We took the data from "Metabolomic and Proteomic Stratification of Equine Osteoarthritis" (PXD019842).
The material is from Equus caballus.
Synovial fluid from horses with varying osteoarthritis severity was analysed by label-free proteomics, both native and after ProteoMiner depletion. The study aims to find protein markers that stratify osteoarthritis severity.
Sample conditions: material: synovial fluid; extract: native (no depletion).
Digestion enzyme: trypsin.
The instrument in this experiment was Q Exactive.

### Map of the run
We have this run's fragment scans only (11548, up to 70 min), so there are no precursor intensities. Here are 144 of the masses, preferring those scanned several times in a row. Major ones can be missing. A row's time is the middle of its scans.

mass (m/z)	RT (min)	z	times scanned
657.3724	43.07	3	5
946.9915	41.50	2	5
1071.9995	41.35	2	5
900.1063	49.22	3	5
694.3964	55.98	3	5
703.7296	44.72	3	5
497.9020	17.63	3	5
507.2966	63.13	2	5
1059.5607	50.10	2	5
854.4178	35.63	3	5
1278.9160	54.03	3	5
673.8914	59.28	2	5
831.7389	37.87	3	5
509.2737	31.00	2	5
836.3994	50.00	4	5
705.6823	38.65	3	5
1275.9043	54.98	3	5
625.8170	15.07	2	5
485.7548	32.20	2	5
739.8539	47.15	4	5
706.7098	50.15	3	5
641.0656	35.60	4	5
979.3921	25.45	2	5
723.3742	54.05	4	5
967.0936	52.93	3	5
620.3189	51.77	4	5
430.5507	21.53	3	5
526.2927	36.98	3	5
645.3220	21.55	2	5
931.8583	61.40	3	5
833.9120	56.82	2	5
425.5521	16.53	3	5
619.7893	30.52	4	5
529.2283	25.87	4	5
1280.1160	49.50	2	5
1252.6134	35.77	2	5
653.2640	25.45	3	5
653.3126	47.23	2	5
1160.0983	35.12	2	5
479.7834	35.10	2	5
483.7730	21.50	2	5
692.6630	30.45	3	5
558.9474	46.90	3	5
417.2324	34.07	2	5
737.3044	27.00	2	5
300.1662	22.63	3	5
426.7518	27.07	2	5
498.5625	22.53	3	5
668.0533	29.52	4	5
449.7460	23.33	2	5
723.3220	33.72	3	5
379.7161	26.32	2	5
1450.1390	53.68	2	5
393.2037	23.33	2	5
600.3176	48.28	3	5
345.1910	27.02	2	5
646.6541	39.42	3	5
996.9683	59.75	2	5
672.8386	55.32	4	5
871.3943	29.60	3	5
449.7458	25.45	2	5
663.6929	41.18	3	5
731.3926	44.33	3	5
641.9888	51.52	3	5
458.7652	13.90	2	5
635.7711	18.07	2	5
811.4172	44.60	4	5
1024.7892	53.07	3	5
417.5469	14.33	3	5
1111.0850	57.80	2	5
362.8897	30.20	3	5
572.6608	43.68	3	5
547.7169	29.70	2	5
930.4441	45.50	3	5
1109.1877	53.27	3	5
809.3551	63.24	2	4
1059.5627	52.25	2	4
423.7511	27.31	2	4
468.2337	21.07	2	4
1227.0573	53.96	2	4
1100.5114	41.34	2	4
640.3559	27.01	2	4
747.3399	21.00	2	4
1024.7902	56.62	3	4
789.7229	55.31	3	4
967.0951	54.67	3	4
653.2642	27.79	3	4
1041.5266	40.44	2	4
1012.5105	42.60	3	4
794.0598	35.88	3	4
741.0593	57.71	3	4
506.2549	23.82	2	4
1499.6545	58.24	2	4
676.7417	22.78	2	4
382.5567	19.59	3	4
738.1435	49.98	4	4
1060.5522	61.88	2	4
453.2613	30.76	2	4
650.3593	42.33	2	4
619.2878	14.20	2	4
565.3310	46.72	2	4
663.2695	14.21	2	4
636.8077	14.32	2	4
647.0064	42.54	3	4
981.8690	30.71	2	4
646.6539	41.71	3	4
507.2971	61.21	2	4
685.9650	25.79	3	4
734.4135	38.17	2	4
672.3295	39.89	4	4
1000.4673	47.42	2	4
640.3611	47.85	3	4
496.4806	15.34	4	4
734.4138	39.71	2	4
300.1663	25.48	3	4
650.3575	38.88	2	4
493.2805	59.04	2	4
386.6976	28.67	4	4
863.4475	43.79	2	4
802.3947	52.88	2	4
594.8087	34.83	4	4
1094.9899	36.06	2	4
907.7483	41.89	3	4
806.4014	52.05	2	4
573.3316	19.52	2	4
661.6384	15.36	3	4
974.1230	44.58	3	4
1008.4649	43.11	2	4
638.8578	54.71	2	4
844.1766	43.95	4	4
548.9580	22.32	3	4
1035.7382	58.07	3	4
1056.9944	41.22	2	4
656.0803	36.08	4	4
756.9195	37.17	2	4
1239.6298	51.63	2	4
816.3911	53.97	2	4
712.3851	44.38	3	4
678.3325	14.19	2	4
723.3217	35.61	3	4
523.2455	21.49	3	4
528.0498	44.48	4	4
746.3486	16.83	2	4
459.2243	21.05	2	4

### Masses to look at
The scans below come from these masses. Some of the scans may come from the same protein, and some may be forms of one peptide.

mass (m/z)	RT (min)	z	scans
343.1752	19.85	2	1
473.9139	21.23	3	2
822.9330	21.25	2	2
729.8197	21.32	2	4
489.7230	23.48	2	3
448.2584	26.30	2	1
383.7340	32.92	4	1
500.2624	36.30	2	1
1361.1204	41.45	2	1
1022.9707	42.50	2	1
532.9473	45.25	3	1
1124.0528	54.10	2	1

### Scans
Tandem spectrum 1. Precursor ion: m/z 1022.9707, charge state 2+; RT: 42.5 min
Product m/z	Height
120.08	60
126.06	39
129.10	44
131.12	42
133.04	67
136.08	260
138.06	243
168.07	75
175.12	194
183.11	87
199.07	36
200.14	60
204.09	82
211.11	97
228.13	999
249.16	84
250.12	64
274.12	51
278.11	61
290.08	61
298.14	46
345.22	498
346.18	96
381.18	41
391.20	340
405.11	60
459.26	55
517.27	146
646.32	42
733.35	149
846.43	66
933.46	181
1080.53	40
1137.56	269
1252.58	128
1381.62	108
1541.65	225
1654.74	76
Peak labels: 120.08: immonium F, 133.04: immonium C(cam), 136.08: immonium Y, 175.12: y1, 200.14: a2, 211.11: b2-NH3, 228.13: b2, 250.12: int NY-CO, 274.12: int IC[Carbamidomethyl], 278.11: int NY, 290.08: int C[Carbamidomethyl]E, 345.22: y3, 391.20: b3, 405.11: int C[Carbamidomethyl]ED, 517.27: y5, 646.32: y6, 733.35: y7, 846.43: y8, 933.46: y9, 1080.53: y10, 1137.56: y11, 1252.58: y12, 1381.62: y13, 1541.65: y14, 1654.74: y15
Leading candidate: LNYIC[Carbamidomethyl]EDGFSLSEGDGIR (confidence 99%)

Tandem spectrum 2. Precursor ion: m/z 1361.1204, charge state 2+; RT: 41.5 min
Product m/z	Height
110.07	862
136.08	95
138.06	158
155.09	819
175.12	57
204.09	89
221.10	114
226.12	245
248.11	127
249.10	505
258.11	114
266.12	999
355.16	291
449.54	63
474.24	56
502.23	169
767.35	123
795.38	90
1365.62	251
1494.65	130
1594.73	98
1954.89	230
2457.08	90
Peak labels: 110.07: immonium H, 136.08: immonium Y, 175.12: y1, 226.12: int QP, 248.11: b2-H2O, 249.10: b2-NH3, 258.11: int QE, 266.12: b2, 355.16: int PQE, 502.23: int PQEF, 767.35: b6, 795.38: y6, 1365.62: y11, 1494.65: y12, 1954.89: y16
Leading candidate: HQPQEFPTYVEPTNEEIC[Carbamidomethyl]EAFR (confidence 90%)

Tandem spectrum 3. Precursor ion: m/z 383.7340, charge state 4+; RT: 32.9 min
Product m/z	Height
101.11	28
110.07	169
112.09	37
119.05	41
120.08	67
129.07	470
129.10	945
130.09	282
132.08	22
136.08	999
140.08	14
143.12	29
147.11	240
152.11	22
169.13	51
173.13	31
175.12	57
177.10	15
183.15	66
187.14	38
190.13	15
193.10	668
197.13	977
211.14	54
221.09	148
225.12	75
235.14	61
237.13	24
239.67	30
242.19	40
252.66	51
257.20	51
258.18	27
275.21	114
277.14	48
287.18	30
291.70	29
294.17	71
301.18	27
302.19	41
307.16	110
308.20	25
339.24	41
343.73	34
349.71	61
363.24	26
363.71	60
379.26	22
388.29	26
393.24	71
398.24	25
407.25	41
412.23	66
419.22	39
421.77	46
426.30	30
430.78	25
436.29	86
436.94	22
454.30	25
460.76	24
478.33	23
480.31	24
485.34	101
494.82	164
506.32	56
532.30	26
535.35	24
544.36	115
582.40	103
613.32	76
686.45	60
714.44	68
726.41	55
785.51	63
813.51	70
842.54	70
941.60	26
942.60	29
Peak labels: 101.11: immonium K, 110.07: immonium H, 112.09: immonium R-NH3, 129.10: y1-H2O, 130.09: y1-NH3, 136.08: immonium Y, 147.11: y1, 183.15: int LP-CO, 193.10: int GY-CO, 197.13: a2, 211.14: int LP, 221.09: int GY, 225.12: b2, 237.13: int VH, 242.19: int LK, 257.20: y2-H2O, 258.18: y2-NH3, 275.21: y2, 291.70: y5 2+, 294.17: int HR, 308.20: int LPP, 339.24: int PLK, 363.24: y9 3+, 388.29: y3, 393.24: int VHR, 407.25: int HRL, 419.22: b7 2+, 426.30: y7 2+, 436.29: int PPLK, 485.34: y4, 494.82: y8 2+, 506.32: int VHRL, 544.36: y9 2+, 582.40: y5
Leading candidate: [Gln->pyro-Glu]-QIGYVHRLPPLKK (confidence 99%)

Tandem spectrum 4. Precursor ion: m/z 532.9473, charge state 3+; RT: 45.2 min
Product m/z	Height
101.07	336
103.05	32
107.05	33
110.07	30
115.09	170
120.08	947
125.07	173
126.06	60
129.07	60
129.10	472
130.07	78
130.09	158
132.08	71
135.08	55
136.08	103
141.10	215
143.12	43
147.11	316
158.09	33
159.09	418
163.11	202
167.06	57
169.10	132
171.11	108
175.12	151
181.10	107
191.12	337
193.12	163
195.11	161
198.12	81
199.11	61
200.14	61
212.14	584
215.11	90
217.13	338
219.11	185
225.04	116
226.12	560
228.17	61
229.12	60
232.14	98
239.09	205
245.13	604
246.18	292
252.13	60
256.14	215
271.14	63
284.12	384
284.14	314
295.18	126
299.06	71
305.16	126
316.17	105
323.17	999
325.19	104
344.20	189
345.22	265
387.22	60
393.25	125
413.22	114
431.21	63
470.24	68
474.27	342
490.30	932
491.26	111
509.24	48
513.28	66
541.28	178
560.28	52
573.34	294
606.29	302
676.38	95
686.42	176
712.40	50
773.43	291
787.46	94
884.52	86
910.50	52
Peak labels: 101.07: immonium Q, 120.08: immonium F, 129.10: y1-H2O, 130.09: y1-NH3, 147.11: y1, 159.09: immonium W, 191.12: a2, 219.11: b2, 228.17: y2-H2O, 246.18: y2, 284.12: int PAD, 316.17: b3, 323.17: int PPQ, 344.20: int PFV, 387.22: y6 2+, 393.25: y3, 413.22: b4, 490.30: y4, 491.26: int PPQPA, 509.24: int PQPAD, 513.28: a5, 541.28: b5, 606.29: int PPQPAD, 676.38: y5, 773.43: y6
Leading candidate: FAPPQPADPWPFVK (confidence 99%)
Further peaks fit a co-eluting peptide: KAPQVSTPTLVEIGR/3 at m/z 532.64, with 175.12: y1, 200.14: b2, 232.14: y2, 345.22: y3, 474.27: y4, 573.34: y5, 686.42: y6, 712.40: b7, 787.46: y7, 884.52: y8, 910.50: b9

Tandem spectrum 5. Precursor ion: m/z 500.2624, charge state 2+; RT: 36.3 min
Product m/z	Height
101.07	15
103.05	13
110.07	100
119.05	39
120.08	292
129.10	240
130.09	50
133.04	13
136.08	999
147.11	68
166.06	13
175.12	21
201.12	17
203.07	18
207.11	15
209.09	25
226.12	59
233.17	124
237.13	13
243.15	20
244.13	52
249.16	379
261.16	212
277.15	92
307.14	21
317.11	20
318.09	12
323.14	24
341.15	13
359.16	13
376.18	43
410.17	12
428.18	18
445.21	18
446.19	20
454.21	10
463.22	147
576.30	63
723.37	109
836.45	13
Peak labels: 120.08: immonium F, 129.10: y1-H2O, 130.09: y1-NH3, 136.08: immonium Y, 147.11: y1, 201.12: int LS, 203.07: int SD, 243.15: y2-H2O, 244.13: y2-NH3, 249.16: a2, 261.16: y2, 277.15: b2, 317.11: int SDN, 359.16: y3-NH3, 376.18: y3, 445.21: y4-H2O, 446.19: y4-NH3, 463.22: y4, 576.30: y5, 723.37: y6, 836.45: y7
Leading candidate: YLFLSDNK (confidence 99%)

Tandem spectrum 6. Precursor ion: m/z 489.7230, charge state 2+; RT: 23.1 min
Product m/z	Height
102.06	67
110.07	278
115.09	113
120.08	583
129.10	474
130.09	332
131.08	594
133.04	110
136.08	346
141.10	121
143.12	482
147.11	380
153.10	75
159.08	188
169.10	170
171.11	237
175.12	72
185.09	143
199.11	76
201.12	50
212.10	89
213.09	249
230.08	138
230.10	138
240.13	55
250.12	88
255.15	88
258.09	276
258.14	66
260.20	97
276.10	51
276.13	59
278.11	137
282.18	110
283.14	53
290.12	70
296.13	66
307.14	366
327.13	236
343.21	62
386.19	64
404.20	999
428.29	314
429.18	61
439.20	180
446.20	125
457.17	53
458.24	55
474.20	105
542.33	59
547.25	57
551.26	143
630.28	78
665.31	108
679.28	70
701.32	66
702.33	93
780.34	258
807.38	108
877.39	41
Peak labels: 120.08: immonium F, 129.10: y1-H2O, 130.09: y1-NH3, 133.04: immonium C(cam), 147.11: y1, 171.11: a2, 199.11: b2, 276.13: y4 2+, 290.12: y2-NH3, 296.13: b3-H2O, 307.14: y2, 327.13: int PDN, 386.19: y3-H2O, 404.20: y3, 439.20: y7 2+, 474.20: int PDNF, 551.26: y4, 665.31: y5, 780.34: y6, 877.39: y7
Leading candidate: TPDNFPC[Carbamidomethyl]K (confidence 99%)

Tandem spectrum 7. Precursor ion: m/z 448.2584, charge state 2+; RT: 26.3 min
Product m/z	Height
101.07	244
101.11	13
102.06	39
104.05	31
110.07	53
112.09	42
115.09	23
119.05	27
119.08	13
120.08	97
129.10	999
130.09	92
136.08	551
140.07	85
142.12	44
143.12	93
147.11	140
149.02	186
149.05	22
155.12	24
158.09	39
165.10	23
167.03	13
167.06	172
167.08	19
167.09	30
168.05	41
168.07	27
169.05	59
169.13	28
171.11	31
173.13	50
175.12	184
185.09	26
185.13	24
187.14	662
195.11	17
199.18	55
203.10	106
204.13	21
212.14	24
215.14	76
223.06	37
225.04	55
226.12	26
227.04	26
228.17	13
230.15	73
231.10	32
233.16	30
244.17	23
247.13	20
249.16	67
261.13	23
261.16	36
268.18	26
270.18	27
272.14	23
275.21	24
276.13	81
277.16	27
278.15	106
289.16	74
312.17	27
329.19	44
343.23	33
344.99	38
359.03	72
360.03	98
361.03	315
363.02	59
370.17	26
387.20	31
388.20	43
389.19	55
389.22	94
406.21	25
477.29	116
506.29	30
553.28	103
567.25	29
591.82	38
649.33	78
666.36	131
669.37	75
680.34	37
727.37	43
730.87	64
Peak labels: 101.07: immonium Q, 101.11: immonium K, 104.05: immonium M, 120.08: immonium F, 129.10: y1-H2O, 130.09: y1-NH3, 147.11: y1, 212.14: b2-H2O, 230.15: b2, 261.13: y2-NH3, 278.15: y2, 343.23: b3, 388.20: y3-H2O, 389.19: y3-NH3, 389.22: y6-NH3 2+, 406.21: y3, 553.28: y4, 649.33: y5-NH3, 666.36: y5
Leading candidate: TKIFQMK (confidence 98%)

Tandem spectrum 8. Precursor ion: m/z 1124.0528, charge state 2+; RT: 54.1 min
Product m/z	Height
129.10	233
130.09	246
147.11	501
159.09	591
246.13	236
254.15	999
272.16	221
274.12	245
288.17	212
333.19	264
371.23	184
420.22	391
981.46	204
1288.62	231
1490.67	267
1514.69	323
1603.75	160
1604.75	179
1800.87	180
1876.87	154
Peak labels: 129.10: y1-H2O, 130.09: y1-NH3, 147.11: y1, 159.09: immonium W, 246.13: int C[Carbamidomethyl]L-CO, 254.15: b3-H2O, 272.16: b3, 274.12: int C[Carbamidomethyl]L, 333.19: y2, 371.23: b4, 420.22: y3, 1288.62: y11, 1490.67: y13, 1514.69: b14, 1603.75: y14, 1604.75: y14 iso1, 1876.87: y16
Leading candidate: ATVVC[Carbamidomethyl]LISDFSPSDLTVSWK + a sodium ion in place of a proton (+21.982 Da) (site open) (confidence 40%) or anything else (confidence 60%)

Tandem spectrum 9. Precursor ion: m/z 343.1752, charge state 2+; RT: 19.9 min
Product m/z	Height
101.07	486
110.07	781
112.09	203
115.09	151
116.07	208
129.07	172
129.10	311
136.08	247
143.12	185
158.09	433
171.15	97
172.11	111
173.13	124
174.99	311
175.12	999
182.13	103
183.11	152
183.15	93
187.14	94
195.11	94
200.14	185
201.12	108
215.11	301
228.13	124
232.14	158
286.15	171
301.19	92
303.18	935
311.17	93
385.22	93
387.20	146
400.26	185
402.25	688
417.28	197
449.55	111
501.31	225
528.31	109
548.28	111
Peak labels: no ion series assigned
Leading candidate: no confident match
Seems to contain ions of: KATVQVVAGR/3 at m/z 343.55, with 175.12: y1, 200.14: b2, 232.14: y2, 301.19: b3, 303.18: y3, 400.26: b4, 402.25: y4, 501.31: y5, 528.31: b5

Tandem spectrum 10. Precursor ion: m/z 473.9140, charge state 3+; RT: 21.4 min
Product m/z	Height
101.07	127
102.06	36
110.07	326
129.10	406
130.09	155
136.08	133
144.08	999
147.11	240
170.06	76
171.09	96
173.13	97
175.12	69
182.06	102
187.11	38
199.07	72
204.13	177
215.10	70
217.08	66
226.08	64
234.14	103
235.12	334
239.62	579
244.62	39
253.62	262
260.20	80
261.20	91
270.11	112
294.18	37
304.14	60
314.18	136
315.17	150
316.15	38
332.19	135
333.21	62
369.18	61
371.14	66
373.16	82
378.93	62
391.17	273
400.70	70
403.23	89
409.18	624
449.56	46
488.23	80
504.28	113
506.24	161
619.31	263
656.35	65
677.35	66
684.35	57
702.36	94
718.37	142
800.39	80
Peak labels: 101.07: immonium Q, 110.07: immonium H, 129.10: y1-H2O, 130.09: y1-NH3, 147.11: y1, 187.11: y2-NH3, 199.07: int DT-H2O, 204.13: y2, 215.10: int VD, 217.08: int DT, 235.12: b2, 244.62: b5-H2O 2+, 253.62: b5 2+, 294.18: int PPV, 304.14: b3-H2O, 314.18: y3-H2O, 315.17: y3-NH3, 316.15: int VDT, 332.19: y3, 369.18: int PSSP, 391.17: b4-H2O, 403.23: y4, 409.18: b4, 488.23: b5-H2O, 504.28: y5, 506.24: b5, 619.31: y6, 684.35: b7-H2O, 702.36: b7, 718.37: y7
Leading candidate: HPSSPPVVDTAQGK (confidence 99%)

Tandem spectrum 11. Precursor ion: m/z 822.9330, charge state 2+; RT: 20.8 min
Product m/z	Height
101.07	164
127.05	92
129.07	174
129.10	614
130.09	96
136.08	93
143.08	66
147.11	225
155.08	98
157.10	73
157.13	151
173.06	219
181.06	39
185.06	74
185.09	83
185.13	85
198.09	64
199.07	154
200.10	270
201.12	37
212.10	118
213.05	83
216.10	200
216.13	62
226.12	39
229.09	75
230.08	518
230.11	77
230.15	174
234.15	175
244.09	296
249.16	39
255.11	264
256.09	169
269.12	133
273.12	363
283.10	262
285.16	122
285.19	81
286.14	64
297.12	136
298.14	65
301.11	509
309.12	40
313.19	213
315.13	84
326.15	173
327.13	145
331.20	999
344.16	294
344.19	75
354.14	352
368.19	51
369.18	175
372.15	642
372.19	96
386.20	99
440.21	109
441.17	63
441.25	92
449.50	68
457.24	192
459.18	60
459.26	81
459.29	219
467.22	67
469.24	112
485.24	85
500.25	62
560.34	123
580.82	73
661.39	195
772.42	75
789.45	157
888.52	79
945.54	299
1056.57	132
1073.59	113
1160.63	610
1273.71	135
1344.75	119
Peak labels: 101.07: immonium Q, 129.07: int GA, 129.10: y1-H2O, 130.09: y1-NH3, 143.08: int AA, 147.11: y1, 157.10: int GV, 157.13: int AI-CO, 173.06: b2, 185.09: int PS, 185.13: int AI, 198.09: int SQ-H2O, 200.10: int GAA, 201.12: int IS, 212.10: int QT-H2O, 213.05: b3-NH3, 216.10: int SQ, 216.13: y2-H2O, 230.08: b3, 230.11: int QT, 230.15: int TK, 234.15: y2, 244.09: int N[Deamidated]GA, 273.12: a4, 283.10: b4-H2O, 285.16: int QGV, 301.11: b4, 313.19: y3-H2O, 315.13: int N[Deamidated]GAA, 331.20: y3, 344.16: a5, 354.14: b5-H2O, 372.15: b5, 372.19: int SQGV, 386.20: int ISQG, 457.24: a6, 459.26: int QTTK, 459.29: y4, 467.22: b6-H2O, 485.24: b6, 560.34: y5, 580.82: y11 2+, 661.39: y6, 772.42: y7-NH3, 789.45: y7, 888.52: y8, 945.54: y9, 1056.57: y10-NH3, 1073.59: y10, 1160.63: y11, 1273.71: y12, 1344.75: y13
Leading candidate: GN[Deamidated]GAAISQGVQTTKPSK (confidence 95%)

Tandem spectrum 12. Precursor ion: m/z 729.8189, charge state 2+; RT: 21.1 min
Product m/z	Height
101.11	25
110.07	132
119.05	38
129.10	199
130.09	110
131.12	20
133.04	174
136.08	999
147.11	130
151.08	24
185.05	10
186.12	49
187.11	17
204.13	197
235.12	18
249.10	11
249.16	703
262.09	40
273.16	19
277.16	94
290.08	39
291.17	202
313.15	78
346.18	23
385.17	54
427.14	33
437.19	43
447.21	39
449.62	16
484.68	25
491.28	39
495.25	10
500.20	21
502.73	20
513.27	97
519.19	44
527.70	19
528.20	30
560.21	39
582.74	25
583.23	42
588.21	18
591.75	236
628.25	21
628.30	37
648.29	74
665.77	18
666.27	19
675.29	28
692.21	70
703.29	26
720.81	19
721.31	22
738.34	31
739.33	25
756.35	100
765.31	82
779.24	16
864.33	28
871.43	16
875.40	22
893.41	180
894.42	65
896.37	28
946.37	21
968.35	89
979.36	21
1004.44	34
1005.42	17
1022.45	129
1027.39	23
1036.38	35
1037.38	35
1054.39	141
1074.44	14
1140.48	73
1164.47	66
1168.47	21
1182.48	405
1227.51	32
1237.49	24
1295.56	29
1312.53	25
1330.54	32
Peak labels: no ion series assigned
Leading candidate: no reliable match

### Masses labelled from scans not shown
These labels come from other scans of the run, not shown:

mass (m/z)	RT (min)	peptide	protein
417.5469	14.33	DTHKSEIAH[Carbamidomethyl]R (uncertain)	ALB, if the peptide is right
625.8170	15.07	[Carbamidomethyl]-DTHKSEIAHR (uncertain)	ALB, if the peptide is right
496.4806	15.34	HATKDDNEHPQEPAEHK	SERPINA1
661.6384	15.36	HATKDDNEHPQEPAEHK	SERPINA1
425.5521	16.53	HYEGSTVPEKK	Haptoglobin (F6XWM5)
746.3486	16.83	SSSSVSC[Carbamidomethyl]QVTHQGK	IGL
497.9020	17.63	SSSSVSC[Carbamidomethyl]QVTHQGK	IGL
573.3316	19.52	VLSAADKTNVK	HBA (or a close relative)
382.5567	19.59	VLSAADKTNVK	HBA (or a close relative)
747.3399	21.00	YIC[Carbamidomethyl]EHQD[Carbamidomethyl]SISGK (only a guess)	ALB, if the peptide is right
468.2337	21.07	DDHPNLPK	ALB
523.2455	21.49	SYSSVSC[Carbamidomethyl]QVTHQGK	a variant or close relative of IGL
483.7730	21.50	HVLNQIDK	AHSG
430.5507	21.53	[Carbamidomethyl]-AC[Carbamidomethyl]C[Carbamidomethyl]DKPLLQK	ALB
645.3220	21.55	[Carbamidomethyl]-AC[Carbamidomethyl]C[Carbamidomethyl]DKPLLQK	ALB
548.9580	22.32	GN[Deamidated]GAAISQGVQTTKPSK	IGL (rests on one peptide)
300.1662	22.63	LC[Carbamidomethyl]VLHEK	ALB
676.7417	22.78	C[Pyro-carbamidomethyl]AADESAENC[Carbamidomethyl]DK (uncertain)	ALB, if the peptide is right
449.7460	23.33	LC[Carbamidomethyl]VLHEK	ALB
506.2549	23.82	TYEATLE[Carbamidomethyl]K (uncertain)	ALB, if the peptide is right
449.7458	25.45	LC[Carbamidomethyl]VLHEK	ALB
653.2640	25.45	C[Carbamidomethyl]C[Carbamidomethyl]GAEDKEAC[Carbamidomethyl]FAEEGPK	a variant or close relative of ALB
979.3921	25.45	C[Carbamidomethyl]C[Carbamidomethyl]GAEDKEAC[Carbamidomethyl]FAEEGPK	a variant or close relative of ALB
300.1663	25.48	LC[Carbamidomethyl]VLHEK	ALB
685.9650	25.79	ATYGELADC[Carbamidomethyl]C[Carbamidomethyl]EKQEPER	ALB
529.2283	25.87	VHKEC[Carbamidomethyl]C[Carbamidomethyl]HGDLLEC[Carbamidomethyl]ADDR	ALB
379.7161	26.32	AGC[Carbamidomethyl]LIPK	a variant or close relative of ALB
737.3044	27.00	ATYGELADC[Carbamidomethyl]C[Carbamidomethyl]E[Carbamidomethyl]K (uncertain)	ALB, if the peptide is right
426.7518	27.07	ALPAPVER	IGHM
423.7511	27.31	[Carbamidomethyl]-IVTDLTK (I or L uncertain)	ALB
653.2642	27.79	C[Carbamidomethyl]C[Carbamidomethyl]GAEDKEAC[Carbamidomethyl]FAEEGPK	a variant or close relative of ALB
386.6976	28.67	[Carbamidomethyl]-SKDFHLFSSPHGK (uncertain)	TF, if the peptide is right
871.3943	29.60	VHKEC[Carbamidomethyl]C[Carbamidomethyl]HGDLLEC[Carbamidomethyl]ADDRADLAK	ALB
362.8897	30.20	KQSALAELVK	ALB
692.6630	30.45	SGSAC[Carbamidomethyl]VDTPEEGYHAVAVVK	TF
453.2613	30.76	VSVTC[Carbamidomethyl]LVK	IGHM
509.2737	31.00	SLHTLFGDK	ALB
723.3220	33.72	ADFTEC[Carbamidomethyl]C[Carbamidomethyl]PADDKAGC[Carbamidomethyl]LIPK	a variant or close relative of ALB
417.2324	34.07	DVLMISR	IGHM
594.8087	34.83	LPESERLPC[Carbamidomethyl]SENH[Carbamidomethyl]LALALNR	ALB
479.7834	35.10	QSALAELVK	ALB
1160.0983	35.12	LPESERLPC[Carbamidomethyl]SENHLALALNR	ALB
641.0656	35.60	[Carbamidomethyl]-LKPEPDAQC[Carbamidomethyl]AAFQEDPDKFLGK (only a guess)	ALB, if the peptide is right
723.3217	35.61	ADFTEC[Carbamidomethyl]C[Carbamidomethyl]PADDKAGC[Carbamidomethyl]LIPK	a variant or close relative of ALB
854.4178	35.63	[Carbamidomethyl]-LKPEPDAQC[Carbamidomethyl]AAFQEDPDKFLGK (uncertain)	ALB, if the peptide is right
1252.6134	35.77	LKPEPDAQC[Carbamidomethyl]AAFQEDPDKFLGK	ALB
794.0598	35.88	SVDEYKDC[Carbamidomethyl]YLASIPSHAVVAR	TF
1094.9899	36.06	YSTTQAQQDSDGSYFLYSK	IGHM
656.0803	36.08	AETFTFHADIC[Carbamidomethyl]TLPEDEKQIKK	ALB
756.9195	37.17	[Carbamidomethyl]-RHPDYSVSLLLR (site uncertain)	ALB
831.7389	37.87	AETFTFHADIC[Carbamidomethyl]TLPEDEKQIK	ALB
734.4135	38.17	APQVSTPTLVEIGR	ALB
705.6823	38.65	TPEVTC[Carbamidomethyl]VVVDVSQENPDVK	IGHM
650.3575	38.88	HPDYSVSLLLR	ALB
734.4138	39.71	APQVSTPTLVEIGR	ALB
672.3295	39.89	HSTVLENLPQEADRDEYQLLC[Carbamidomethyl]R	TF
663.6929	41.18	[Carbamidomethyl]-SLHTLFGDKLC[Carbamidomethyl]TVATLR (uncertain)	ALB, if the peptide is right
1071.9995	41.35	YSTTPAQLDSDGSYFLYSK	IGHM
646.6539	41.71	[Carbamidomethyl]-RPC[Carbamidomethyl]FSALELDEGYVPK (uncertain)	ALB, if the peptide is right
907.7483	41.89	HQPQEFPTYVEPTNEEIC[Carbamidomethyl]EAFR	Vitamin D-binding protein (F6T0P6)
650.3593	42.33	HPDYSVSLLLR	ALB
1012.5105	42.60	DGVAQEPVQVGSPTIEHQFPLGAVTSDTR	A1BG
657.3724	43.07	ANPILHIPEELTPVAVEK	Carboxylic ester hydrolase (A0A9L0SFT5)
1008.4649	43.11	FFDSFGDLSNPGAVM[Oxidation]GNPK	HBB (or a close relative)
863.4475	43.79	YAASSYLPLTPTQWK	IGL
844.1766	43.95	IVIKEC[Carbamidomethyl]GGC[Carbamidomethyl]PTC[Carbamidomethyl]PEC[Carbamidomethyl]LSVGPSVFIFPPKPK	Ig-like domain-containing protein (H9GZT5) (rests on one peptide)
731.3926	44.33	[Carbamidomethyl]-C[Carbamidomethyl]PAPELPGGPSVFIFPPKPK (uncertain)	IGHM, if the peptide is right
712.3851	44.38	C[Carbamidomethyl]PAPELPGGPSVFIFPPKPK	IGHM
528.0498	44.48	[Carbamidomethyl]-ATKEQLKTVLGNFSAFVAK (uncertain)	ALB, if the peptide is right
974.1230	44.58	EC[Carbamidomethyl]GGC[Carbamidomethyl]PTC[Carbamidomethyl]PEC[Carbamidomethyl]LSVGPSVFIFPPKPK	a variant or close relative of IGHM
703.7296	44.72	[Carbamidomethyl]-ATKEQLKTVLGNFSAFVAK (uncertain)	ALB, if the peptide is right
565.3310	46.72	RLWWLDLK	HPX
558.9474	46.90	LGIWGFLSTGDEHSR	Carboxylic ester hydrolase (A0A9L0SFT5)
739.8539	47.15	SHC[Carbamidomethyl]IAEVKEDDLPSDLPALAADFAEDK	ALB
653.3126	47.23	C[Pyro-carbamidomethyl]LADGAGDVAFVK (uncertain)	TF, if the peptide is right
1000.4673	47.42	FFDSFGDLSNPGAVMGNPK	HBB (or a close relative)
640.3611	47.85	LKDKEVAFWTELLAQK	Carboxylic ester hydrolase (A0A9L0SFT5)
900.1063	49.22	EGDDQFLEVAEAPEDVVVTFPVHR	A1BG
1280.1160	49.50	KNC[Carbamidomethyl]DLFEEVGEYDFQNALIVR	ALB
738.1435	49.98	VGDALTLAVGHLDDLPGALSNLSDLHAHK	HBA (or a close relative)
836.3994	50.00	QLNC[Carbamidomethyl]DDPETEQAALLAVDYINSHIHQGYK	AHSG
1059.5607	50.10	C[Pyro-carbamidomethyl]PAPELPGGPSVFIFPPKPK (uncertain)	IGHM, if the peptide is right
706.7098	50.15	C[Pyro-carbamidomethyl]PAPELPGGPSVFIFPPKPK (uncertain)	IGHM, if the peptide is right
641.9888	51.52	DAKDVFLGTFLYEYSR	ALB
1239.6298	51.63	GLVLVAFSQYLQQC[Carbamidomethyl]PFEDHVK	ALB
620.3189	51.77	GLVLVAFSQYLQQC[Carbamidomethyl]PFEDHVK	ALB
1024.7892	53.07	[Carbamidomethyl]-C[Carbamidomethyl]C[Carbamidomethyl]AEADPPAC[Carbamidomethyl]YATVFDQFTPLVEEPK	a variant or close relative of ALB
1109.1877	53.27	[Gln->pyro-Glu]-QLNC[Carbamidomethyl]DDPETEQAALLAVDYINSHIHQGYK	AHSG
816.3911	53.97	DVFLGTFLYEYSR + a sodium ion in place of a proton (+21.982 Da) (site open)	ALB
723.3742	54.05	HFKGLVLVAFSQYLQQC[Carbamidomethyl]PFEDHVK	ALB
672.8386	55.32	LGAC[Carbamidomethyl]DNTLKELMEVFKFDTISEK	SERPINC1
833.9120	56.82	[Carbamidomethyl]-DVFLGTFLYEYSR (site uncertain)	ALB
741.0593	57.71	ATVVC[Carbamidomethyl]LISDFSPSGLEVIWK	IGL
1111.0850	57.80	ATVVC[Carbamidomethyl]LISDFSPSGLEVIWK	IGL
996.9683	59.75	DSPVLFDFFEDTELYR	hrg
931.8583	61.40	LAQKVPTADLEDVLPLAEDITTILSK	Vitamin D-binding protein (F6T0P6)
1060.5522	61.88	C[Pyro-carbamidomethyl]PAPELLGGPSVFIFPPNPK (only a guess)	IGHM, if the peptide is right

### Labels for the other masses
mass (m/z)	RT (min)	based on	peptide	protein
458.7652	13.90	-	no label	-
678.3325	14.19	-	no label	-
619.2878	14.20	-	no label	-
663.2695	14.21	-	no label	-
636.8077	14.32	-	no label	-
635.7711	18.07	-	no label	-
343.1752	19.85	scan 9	no label	-
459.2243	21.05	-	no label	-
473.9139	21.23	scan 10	HPSSPPVVDTAQGK	Carboxylic ester hydrolase (A0A9L0SFT5)
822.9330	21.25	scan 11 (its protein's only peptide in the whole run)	GN[Deamidated]GAAISQGVQTTKPSK	IGL (rests on one peptide)
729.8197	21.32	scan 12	no label	-
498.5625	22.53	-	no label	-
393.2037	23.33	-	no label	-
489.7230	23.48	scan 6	TPDNFPC[Carbamidomethyl]K	PLG
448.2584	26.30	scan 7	TKIFQMK	A2M
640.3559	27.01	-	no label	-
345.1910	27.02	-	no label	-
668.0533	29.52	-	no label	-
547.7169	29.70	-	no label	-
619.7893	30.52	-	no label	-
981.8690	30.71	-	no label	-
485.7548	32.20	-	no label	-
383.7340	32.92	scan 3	[Gln->pyro-Glu]-QIGYVHRLPPLKK	hrg
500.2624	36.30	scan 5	YLFLSDNK	LRG1
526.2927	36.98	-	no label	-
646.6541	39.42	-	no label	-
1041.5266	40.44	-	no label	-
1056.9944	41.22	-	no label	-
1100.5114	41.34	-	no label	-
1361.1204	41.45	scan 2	HQPQEFPTYVEPTNEEIC[Carbamidomethyl]EAFR	Vitamin D-binding protein (F6T0P6)
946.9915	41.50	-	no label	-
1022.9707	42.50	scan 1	LNYIC[Carbamidomethyl]EDGFSLSEGDGIR	CFH
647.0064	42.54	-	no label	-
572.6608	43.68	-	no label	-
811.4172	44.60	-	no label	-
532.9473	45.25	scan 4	FAPPQPADPWPFVK	Carboxylic ester hydrolase (A0A9L0SFT5)
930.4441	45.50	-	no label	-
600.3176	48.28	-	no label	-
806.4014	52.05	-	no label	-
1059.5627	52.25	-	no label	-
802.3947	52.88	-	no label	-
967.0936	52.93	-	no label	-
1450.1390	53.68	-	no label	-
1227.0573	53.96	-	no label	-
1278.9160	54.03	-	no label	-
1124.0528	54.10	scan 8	ATVVC[Carbamidomethyl]LISDFSPSDLTVSWK, carrying a sodium ion in place of a proton (+21.982 Da) at an undetermined site (only a guess)	IGL, if the peptide is right
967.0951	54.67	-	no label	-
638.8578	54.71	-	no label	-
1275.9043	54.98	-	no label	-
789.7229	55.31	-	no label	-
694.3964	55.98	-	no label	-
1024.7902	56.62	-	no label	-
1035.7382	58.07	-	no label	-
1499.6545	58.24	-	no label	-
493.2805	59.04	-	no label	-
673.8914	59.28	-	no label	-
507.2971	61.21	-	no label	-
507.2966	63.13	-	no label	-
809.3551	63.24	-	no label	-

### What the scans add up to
- Scans 4 and 10: 2 peptides of Carboxylic ester hydrolase (LOC100050685, A0A9L0SFT5). These scans cover residues 20-33 and 66-79 of its 550 residues.